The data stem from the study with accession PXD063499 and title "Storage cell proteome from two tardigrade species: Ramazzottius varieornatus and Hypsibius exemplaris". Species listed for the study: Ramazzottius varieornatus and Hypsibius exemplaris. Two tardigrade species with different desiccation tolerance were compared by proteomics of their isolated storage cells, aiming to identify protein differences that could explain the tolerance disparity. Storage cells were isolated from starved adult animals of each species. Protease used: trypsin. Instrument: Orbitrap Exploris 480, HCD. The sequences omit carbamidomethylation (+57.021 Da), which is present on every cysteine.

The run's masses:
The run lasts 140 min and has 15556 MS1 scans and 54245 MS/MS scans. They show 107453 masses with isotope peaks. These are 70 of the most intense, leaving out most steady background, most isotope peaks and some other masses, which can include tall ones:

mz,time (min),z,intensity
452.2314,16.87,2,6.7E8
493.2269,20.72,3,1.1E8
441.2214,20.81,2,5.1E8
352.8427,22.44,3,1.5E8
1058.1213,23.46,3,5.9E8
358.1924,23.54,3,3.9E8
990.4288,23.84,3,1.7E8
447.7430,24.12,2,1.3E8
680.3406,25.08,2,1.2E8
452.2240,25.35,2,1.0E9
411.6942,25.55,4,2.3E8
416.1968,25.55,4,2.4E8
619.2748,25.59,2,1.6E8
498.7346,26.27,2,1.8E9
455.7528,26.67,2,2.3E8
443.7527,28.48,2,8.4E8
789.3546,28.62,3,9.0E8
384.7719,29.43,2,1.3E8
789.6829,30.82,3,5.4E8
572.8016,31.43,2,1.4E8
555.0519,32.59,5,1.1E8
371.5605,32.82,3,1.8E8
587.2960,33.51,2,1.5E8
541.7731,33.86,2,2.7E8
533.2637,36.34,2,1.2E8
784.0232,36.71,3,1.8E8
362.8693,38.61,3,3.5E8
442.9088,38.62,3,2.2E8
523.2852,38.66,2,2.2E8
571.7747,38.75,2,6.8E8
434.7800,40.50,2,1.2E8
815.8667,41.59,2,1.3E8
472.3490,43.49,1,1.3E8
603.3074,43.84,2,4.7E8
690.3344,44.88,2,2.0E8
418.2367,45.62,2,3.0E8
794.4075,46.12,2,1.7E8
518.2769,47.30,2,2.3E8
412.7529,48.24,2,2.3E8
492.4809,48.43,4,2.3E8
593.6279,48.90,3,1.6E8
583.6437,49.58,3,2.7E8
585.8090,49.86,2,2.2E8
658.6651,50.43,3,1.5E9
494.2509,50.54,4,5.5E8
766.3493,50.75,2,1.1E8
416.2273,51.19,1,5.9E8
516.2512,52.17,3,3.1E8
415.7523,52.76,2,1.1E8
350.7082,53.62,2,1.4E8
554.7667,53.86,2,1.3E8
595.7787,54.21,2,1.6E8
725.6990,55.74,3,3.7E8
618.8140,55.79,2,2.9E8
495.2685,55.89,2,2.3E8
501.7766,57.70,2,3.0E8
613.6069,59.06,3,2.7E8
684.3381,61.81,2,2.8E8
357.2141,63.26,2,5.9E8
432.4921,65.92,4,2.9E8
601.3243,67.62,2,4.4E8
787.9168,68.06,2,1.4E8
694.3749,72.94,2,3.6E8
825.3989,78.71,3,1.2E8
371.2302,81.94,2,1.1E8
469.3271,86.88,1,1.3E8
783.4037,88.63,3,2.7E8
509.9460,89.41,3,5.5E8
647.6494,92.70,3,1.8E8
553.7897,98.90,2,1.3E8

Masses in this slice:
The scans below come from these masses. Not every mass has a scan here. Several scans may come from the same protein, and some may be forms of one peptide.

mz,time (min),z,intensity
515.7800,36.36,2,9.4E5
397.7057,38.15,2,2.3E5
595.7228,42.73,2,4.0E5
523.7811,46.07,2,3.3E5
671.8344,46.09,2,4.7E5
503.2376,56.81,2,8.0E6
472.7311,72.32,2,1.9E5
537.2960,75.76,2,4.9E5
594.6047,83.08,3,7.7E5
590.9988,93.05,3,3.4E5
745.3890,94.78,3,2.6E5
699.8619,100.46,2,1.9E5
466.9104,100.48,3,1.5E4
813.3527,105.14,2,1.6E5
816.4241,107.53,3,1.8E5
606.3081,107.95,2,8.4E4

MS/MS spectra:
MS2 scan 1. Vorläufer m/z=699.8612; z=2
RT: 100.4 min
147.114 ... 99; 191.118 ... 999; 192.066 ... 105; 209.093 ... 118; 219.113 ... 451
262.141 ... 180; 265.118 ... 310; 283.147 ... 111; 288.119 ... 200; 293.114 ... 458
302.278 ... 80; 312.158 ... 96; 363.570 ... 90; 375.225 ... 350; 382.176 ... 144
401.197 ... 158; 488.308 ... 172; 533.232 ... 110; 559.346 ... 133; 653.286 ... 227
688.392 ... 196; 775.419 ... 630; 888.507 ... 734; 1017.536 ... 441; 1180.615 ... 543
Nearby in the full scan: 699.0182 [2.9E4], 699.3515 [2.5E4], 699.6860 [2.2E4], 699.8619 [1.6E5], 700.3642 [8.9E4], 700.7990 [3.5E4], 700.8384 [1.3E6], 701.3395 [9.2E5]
Ions assigned: {"147.11": "y1 +K", "262.14": "y2 +D", "375.23": "y3 +L", "488.31": "y4 +I", "559.35": "y5 +A", "688.39": "y6 +E", "775.42": "y7 +S", "888.51": "y8 +L", "1017.54": "y9 +E", "1180.62": "y10 +Y", "219.11": "b2 +AF", "382.18": "b3 +Y", "191.12": "a2", "265.12": "internal YE-CO", "288.12": "internal SEA", "293.11": "internal YE"}
Assignment: AFYELSEAILDK
Confidence: near certain
Source protein: Ras-related protein Rab-10 (RvY_05573-1, A0A1D1V4J1)

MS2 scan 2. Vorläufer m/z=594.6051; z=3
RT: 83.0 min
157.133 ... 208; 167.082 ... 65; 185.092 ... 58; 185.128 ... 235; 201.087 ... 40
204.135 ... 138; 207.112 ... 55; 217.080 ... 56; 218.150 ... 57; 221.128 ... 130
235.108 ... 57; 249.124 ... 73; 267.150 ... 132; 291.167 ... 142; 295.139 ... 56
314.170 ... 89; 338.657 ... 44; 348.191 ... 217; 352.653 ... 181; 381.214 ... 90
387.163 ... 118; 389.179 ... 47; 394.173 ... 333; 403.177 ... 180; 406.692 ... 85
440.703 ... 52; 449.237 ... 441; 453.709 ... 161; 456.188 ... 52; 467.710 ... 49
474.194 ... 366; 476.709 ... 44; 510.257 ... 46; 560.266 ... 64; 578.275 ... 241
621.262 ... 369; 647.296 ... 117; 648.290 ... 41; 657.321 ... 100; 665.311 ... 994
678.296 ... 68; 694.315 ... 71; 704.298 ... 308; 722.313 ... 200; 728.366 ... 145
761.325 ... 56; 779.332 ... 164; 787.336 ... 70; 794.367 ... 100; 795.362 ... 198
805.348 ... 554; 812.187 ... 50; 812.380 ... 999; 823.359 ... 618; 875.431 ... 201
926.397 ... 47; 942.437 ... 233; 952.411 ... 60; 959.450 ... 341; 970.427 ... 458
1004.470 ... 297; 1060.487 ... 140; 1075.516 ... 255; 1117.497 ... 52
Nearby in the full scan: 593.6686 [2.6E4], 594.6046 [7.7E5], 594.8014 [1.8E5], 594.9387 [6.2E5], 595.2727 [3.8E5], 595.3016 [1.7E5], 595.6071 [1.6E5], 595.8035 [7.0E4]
Ions assigned: {"204.14": "y2 +GK", "291.17": "y3 +S", "348.19": "y4 +G", "449.24": "y5 +T", "578.28": "y6 +E", "665.31": "y7 +S", "812.38": "y8 +F", "406.69": "y8++", "959.45": "y9 +F", "1060.49": "y10 +T", "387.16": "b3 +RDD", "474.19": "b4 +S", "621.26": "b5 +F", "722.31": "b6 +T", "823.36": "b7 +T", "970.43": "b8 +F", "1117.50": "b9 +F", "560.27": "y6-H2O", "647.30": "y7-H2O", "648.29": "y7-NH3", "794.37": "y8-H2O", "795.36": "y8-NH3", "456.19": "b4-H2O", "704.30": "b6-H2O", "352.65": "b6-H2O++", "805.35": "b7-H2O", "403.18": "b7-H2O++", "952.41": "b8-H2O", "476.71": "b8-H2O++", "694.32": "a6", "942.44": "a8", "207.11": "internal SF-CO", "217.08": "internal SE", "221.13": "internal FT-CO", "235.11": "internal SF", "249.12": "internal FT"}
Assignment: RDDSFTTFFSETGSGK
Confidence: near certain
Source protein: a variant or close relative of Tubulin alpha chain (RvY_15459-1, A0A1D1VV05)

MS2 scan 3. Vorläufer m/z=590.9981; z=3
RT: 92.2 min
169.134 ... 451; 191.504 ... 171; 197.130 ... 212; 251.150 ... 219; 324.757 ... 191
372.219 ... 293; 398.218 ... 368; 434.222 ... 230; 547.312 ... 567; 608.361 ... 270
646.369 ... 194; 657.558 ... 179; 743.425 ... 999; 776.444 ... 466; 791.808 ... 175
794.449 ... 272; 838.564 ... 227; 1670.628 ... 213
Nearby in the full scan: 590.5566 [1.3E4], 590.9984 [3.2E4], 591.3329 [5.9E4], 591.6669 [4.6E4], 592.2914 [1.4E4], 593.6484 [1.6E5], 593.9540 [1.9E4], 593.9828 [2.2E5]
Ions assigned: {"434.22": "y4", "547.31": "y5 +I", "646.37": "y6 +V", "743.43": "y7 +P", "372.22": "y7++", "251.15": "b2 +IH", "398.22": "b3 +F", "608.36": "b5 +PL", "794.45": "b7 +VS", "776.44": "b7-H2O", "169.13": "internal PV-CO", "197.13": "internal PV"}
Assignment: IHFPLVSYAPVISAEK
Confidence: near certain
Source protein: a variant or close relative of Tubulin alpha chain (RvY_15459-1, A0A1D1VV05)

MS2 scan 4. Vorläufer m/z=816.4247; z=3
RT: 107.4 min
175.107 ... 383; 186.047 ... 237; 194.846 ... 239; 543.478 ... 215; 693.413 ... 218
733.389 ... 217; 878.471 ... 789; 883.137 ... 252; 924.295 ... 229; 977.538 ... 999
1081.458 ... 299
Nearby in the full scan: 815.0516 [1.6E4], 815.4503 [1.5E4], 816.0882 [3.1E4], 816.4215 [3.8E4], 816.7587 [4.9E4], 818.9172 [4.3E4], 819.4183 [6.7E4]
Ions assigned: {"175.11": "y2 +VG", "878.47": "b9", "977.54": "b10 +V", "733.39": "b14++"}
Assignment: KGPAPANLEVPVYEFTDSGTVVVG isolated at M+1
Confidence: toss-up
Source protein: Rieske domain-containing protein (RvY_15076-1, A0A1D1W0M0), if the peptide is right

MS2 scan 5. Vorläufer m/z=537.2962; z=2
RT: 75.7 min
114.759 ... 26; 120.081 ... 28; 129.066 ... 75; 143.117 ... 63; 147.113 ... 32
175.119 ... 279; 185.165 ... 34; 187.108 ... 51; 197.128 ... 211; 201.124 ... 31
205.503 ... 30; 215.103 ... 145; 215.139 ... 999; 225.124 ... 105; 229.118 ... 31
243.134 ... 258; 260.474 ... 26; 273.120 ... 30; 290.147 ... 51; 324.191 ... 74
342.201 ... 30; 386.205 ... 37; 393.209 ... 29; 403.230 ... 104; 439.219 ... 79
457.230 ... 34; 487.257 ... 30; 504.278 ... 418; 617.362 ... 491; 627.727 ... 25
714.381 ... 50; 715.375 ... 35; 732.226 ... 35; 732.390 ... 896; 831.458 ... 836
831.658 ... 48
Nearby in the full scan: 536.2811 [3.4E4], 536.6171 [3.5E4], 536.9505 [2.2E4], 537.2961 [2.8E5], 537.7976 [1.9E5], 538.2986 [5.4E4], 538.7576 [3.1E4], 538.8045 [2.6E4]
Ions assigned: {"175.12": "y1 +R", "290.15": "y2 +D", "403.23": "y3 +I", "504.28": "y4 +T", "617.36": "y5 +L", "732.39": "y6 +D", "831.46": "y7 +V", "243.13": "b2 +EI", "342.20": "b3 +V", "457.23": "b4 +D", "273.12": "y2-NH3", "386.21": "y3-NH3", "714.38": "y6-H2O", "225.12": "b2-H2O", "324.19": "b3-H2O", "439.22": "b4-H2O", "215.14": "a2", "187.11": "internal VD-CO", "201.12": "internal DL-CO", "215.10": "internal VD", "229.12": "internal DL"}
Assignment: EIVDLTIDR
Confidence: near certain
Source protein: a variant or close relative of Tubulin alpha chain (RvY_15459-1, A0A1D1VV05)

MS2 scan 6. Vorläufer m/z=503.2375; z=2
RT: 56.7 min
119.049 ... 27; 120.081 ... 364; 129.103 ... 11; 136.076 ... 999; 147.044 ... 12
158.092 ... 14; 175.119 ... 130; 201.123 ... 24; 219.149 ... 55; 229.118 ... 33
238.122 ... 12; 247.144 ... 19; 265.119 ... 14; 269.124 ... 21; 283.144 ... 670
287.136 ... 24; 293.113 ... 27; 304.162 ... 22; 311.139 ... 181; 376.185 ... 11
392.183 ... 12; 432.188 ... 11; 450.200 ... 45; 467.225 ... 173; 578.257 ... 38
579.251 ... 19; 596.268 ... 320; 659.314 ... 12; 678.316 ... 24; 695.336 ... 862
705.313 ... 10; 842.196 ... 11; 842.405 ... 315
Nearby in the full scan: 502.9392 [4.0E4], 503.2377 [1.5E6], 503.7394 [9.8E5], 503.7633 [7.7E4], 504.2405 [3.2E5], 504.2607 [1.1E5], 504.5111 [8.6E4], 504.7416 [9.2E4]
Ions assigned: {"175.12": "y1 +R", "304.16": "y2 +E", "467.23": "y3 +Y", "596.27": "y4 +E", "695.34": "y5 +V", "842.41": "y6 +F", "311.14": "b2 +YF", "158.09": "y1-NH3", "287.14": "y2-NH3", "450.20": "y3-NH3", "578.26": "y4-H2O", "678.32": "y5-NH3", "283.14": "a2", "201.12": "internal VE-CO", "219.15": "internal FV-CO", "229.12": "internal VE", "247.14": "internal FV", "265.12": "internal EY-CO", "293.11": "internal EY", "376.19": "internal FVE", "392.18": "internal VEY", "120.08": "imm. F", "136.08": "imm. Y"}
Assignment: YFVEYER
Confidence: near certain
Source protein: Apolipoprotein D (RvY_00321-1, A0A1D1UJR8)

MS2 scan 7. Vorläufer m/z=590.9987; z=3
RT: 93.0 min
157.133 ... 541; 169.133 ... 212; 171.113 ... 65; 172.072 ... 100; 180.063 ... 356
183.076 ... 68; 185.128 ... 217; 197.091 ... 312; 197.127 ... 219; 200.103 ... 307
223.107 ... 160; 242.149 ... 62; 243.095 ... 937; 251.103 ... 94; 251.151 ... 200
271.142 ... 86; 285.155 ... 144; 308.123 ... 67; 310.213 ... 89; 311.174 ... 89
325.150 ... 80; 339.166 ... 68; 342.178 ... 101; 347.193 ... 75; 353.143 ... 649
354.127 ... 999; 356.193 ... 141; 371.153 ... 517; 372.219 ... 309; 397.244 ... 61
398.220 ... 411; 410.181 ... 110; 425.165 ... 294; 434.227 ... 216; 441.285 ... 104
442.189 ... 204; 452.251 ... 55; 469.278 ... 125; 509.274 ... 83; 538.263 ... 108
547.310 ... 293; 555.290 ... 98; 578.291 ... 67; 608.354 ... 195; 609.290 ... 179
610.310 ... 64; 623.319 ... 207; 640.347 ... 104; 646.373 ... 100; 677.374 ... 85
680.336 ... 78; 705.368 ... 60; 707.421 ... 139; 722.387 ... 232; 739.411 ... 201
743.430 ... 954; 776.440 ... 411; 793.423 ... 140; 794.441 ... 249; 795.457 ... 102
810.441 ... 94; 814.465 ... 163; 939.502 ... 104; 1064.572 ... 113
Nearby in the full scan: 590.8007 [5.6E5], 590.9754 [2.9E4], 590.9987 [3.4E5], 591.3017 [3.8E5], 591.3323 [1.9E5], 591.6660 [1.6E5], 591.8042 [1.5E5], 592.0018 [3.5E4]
The same precursor as scan 3. The peaks in common include scan 3's b3, b5, b7, y4, y5, y6, y7 and y7++.
Ions assigned: {"347.19": "y3 +AEK", "434.23": "y4 +S", "547.31": "y5 +I", "646.37": "y6 +V", "743.43": "y7 +P", "372.22": "y7++", "814.47": "y8 +A", "1064.57": "y10 +SY", "251.15": "b2 +IH", "398.22": "b3 +F", "608.35": "b5 +PL", "707.42": "b6 +V", "794.44": "b7 +S", "776.44": "b7-H2O", "939.50": "b8-H2O", "739.41": "b14-H2O++", "310.21": "internal PLV", "397.24": "internal PLVS"}
Assignment: IHFPLVSYAPVISAEK
Confidence: near certain
Source protein: a variant or close relative of Tubulin alpha chain (RvY_15459-1, A0A1D1VV05)

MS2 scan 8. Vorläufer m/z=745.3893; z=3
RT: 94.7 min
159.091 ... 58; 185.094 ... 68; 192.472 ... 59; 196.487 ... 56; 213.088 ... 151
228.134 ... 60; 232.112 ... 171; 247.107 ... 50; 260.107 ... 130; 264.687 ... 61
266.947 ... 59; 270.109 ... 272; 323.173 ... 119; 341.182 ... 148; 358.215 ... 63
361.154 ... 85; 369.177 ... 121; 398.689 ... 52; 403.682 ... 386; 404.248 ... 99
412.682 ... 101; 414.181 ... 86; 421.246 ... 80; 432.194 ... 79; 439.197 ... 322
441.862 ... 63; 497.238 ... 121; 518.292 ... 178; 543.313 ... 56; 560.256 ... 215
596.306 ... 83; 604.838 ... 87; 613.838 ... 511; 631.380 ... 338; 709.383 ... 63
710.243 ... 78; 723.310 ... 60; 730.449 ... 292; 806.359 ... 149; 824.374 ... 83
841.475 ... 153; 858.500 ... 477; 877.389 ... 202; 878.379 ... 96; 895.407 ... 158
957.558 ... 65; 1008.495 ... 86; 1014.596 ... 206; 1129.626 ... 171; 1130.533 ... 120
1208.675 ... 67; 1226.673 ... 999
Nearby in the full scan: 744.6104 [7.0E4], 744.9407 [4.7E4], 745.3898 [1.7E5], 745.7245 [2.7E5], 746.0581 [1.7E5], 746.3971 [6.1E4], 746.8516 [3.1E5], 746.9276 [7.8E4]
Ions assigned: {"404.25": "y4", "518.29": "y5 +N", "631.38": "y6 +L", "730.45": "y7 +V", "858.50": "y8 +Q", "957.56": "y9 +V", "1014.60": "y10 +G", "1129.63": "y11 +D", "1226.67": "y12 +P", "613.84": "y12++", "260.11": "b2 +CV", "361.15": "b3 +T", "432.19": "b4 +A", "560.26": "b5 +Q", "723.31": "b6 +Y", "824.37": "b7 +T", "895.41": "b8 +A", "1008.50": "b9 +L", "841.48": "y8-NH3", "421.25": "y8-NH3++", "1208.68": "y12-H2O", "604.84": "y12-H2O++", "414.18": "b4-H2O", "806.36": "b7-H2O", "877.39": "b8-H2O", "878.38": "b8-NH3", "232.11": "a2", "213.09": "internal PD", "228.13": "internal VQ", "270.11": "internal PDG", "369.18": "internal PDGV", "497.24": "internal PDGVQ", "596.31": "internal PDGVQV"}
Assignment: CVTAQYTALPDGVQVLNSGIK
Confidence: near certain
Source protein: Apolipoprotein D (RvY_00321-1, A0A1D1UJR8)

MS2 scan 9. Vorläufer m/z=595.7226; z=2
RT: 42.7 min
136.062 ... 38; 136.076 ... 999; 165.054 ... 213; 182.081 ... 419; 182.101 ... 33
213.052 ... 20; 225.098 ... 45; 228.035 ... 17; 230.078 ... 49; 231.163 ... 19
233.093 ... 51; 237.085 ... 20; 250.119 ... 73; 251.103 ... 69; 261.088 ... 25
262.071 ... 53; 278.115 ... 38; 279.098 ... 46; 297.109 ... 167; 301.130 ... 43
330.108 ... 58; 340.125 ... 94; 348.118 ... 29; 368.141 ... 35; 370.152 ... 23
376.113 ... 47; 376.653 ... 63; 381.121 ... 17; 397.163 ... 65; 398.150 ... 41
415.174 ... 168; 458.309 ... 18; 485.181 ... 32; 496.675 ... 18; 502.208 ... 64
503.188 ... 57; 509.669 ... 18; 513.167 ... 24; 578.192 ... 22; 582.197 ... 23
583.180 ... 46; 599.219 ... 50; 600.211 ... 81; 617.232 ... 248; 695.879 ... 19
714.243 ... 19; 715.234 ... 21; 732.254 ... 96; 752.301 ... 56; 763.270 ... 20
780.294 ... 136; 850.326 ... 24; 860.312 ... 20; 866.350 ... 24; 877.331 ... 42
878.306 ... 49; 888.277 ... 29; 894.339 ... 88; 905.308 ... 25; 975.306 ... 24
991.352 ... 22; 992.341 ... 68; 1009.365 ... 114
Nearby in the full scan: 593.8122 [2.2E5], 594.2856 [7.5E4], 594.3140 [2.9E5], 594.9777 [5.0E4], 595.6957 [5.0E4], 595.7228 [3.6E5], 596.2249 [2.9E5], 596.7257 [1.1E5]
Ions assigned: {"182.08": "y1 +Y", "297.11": "y2 +D", "278.12": "b2 +NY", "415.17": "b3 +H", "502.21": "b4 +S", "617.23": "b5 +D", "780.29": "b6 +Y", "894.34": "b7 +N", "1009.37": "b8 +D", "279.10": "y2-H2O", "261.09": "b2-NH3", "397.16": "b3-H2O", "398.15": "b3-NH3", "485.18": "b4-NH3", "599.22": "b5-H2O", "600.21": "b5-NH3", "763.27": "b6-NH3", "991.35": "b8-H2O", "992.34": "b8-NH3", "496.68": "b8-NH3++", "250.12": "a2", "752.30": "a6", "866.35": "a7", "225.10": "internal HS", "230.08": "internal ND", "301.13": "internal YH", "340.13": "internal HSD", "503.19": "internal YHSD", "136.08": "imm. Y"}
Assignment: NYHSDYNDY
Confidence: near certain
Source protein: Uncharacterized protein (RvY_04285-1, A0A1D1UUH4)

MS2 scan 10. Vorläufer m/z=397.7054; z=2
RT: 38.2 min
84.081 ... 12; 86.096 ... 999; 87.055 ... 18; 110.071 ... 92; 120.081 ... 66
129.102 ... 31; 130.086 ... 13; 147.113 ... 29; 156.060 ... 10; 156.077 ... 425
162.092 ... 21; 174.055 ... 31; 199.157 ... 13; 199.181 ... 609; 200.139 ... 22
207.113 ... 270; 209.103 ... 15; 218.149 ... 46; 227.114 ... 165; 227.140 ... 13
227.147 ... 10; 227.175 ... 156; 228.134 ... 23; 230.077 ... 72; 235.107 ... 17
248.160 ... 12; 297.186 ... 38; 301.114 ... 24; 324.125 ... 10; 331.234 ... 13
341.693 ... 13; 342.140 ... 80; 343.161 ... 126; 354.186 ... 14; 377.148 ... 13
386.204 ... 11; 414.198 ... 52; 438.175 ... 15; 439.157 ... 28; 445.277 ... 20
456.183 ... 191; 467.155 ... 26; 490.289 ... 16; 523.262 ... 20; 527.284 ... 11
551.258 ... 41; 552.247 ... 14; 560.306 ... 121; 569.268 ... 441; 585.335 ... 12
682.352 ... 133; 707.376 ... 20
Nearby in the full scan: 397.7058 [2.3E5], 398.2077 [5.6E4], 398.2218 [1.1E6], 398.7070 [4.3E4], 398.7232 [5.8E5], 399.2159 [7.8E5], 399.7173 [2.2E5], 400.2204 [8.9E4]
Ions assigned: {"147.11": "y1 +K", "218.15": "y2 +A", "331.23": "y3 +I", "445.28": "y4 +N", "560.31": "y5 +D", "707.38": "y6 +F", "354.19": "y6++", "235.11": "b2 +SF", "129.10": "y1-H2O", "130.09": "y1-NH3", "200.14": "y2-H2O", "207.11": "a2", "343.16": "internal DNI", "377.15": "internal FDN", "414.20": "internal DNIA", "84.08": "imm. K-NH3", "86.10": "imm. L/I", "87.06": "imm. N", "120.08": "imm. F"}
Assignment: SFDNIAK
Confidence: near certain
Source protein: Ras-related protein Rab-10 (RvY_05573-1, A0A1D1V4J1)

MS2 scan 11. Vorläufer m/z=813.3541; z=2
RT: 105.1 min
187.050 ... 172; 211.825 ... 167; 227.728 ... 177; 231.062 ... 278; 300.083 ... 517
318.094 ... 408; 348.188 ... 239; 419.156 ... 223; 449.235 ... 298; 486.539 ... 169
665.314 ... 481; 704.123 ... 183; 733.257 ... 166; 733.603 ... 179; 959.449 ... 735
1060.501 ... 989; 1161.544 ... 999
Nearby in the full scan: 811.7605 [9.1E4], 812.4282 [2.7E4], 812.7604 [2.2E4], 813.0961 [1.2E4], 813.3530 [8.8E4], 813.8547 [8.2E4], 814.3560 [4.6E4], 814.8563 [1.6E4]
Compared with scan 2, the neutral mass is about 156.10 Da lighter. Recurring here: that scan's y4, y5, y7, y9 and y10. Moved by the same mass: that scan's b3 to 231.06 (b2 here), b4 to 318.09 (b3 here).
Ions assigned: {"348.19": "y4", "449.24": "y5 +T", "665.31": "y7 +SE", "959.45": "y9 +FF", "1060.50": "y10 +T", "1161.54": "y11 +T", "231.06": "b2 +DD", "318.09": "b3 +S", "300.08": "b3-H2O"}
Assignment: DDSFTTFFSETGSGK
Confidence: near certain
Source protein: a variant or close relative of Tubulin alpha chain (RvY_15459-1, A0A1D1VV05)

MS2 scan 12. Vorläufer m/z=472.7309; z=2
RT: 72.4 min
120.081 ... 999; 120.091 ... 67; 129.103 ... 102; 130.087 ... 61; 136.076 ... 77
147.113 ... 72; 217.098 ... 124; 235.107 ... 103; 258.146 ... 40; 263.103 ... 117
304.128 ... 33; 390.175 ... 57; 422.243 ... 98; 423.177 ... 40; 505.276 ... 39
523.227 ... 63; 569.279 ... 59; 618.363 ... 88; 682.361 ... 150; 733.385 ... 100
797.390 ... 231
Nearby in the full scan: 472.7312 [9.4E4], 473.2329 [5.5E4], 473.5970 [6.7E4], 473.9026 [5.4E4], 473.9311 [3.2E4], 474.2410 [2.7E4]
Ions assigned: {"147.11": "y1 +K", "422.24": "y3 +FQ", "569.28": "y4 +M[Oxidation]", "682.36": "y5 +L", "797.39": "y6 +D", "263.10": "b2 +FD", "523.23": "b4 +LM[Oxidation]", "129.10": "y1-H2O", "130.09": "y1-NH3", "258.15": "y2-NH3", "505.28": "y4-CH4SO", "618.36": "y5-CH4SO", "235.11": "a2", "120.08": "imm. F"}
Assignment: FDLM[Oxidation]FQK
Confidence: near certain
Source protein: a variant or close relative of Tubulin alpha chain (RvY_15459-1, A0A1D1VV05)

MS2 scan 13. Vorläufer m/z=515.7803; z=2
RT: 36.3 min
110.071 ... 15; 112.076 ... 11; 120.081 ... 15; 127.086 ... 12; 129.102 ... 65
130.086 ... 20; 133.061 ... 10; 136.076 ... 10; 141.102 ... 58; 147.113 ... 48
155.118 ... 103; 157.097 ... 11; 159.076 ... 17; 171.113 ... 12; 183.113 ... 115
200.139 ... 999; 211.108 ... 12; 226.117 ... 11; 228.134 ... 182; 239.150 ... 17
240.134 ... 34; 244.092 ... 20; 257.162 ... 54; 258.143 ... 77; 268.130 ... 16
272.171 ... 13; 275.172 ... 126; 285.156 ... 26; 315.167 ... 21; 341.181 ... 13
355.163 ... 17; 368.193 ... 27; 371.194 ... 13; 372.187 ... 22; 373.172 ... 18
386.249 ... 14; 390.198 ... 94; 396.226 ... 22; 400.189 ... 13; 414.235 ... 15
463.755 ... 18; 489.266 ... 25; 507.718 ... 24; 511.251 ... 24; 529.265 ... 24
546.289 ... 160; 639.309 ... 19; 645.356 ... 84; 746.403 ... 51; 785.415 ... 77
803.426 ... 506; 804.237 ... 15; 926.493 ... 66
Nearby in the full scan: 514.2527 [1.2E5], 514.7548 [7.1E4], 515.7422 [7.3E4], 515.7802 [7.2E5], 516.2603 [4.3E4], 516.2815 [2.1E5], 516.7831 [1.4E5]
Ions assigned: {"147.11": "y1 +K", "275.17": "y2 +Q", "390.20": "y3 +D", "489.27": "y4 +V", "546.29": "y5 +G", "645.36": "y6 +V", "746.40": "y7 +T", "803.43": "y8 +G", "228.13": "b2 +NI", "285.16": "b3 +G", "129.10": "y1-H2O", "130.09": "y1-NH3", "258.14": "y2-NH3", "372.19": "y3-H2O", "373.17": "y3-NH3", "529.27": "y5-NH3", "785.42": "y8-H2O", "211.11": "b2-NH3", "268.13": "b3-NH3", "368.19": "b4-H2O", "200.14": "a2", "257.16": "a3", "157.10": "internal VG", "159.08": "internal GT", "171.11": "internal IG", "244.09": "internal DQ", "315.17": "internal GTVG", "371.19": "internal VGVD"}
Assignment: NIGTVGVDQK
Confidence: near certain
Source protein: DOMON domain-containing protein (RvY_12848-1, A0A1D1VKW8)

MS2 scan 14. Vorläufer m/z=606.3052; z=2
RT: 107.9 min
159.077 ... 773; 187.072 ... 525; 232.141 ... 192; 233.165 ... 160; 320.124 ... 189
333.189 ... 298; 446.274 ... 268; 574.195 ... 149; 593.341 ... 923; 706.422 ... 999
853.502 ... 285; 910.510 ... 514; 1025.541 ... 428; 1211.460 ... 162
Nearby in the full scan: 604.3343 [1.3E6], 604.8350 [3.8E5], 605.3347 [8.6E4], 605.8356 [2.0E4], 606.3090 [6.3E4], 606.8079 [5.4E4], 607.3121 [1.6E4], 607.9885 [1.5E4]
Ions assigned: {"232.14": "y2 +GR", "333.19": "y3 +T", "446.27": "y4 +I", "593.34": "y5 +F", "706.42": "y6 +L", "853.50": "y7 +F", "910.51": "y8 +G", "1025.54": "y9 +D", "187.07": "b2 +DA", "159.08": "a2", "320.12": "internal DGF"}
Assignment: DADGFLFITGR
Confidence: near certain
Source protein: long-chain-fatty-acid--CoA ligase (RvY_05314-1, A0A1D1UV79)

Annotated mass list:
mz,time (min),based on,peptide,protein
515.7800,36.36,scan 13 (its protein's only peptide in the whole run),NIGTVGVDQK,DOMON domain-containing protein (A0A1D1VKW8) (rests on one peptide)
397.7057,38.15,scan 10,SFDNIAK,Ras-related protein Rab-10 (A0A1D1V4J1)
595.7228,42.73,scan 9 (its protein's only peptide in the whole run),NYHSDYNDY,Uncharacterized protein (A0A1D1UUH4) (rests on one peptide)
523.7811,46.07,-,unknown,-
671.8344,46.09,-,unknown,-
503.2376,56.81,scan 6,YFVEYER,Apolipoprotein D (A0A1D1UJR8)
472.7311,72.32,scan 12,FDLM[Oxidation]FQK,a variant or close relative of Tubulin alpha chain (A0A1D1VV05)
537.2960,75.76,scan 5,EIVDLTIDR,a variant or close relative of Tubulin alpha chain (A0A1D1VV05)
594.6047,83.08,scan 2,RDDSFTTFFSETGSGK,a variant or close relative of Tubulin alpha chain (A0A1D1VV05)
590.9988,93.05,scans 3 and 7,IHFPLVSYAPVISAEK,a variant or close relative of Tubulin alpha chain (A0A1D1VV05)
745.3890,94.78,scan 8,CVTAQYTALPDGVQVLNSGIK,Apolipoprotein D (A0A1D1UJR8)
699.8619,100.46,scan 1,AFYELSEAILDK,Ras-related protein Rab-10 (A0A1D1V4J1)
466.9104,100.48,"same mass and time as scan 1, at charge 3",AFYELSEAILDK,Ras-related protein Rab-10 (A0A1D1V4J1)
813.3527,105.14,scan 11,DDSFTTFFSETGSGK,a variant or close relative of Tubulin alpha chain (A0A1D1VV05)
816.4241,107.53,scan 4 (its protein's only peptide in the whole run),KGPAPANLEVPVYEFTDSGTVVVG isolated at M+1 (uncertain),"Rieske domain-containing protein (A0A1D1W0M0), if the peptide is right (rests on one peptide)"
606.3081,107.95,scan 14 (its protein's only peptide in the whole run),DADGFLFITGR,long-chain-fatty-acid--CoA ligase (A0A1D1UV79) (rests on one peptide)

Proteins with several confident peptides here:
- Scans 1 and 10: 2 peptides of Ras-related protein Rab-10 (RvY_05573-1, A0A1D1V4J1). These scans cover residues 96-102 and 162-173 of its 198 residues.
- Scans 2, 3, 5, 7, 11 and 12: 5 peptides of Tubulin alpha chain (RvY_15459-1, A0A1D1VV05) or of its close relatives.
- Scans 6 and 8: 2 peptides of Apolipoprotein D (RvY_00321-1, A0A1D1UJR8). These scans cover residues 59-65 and 69-89 of its 194 residues.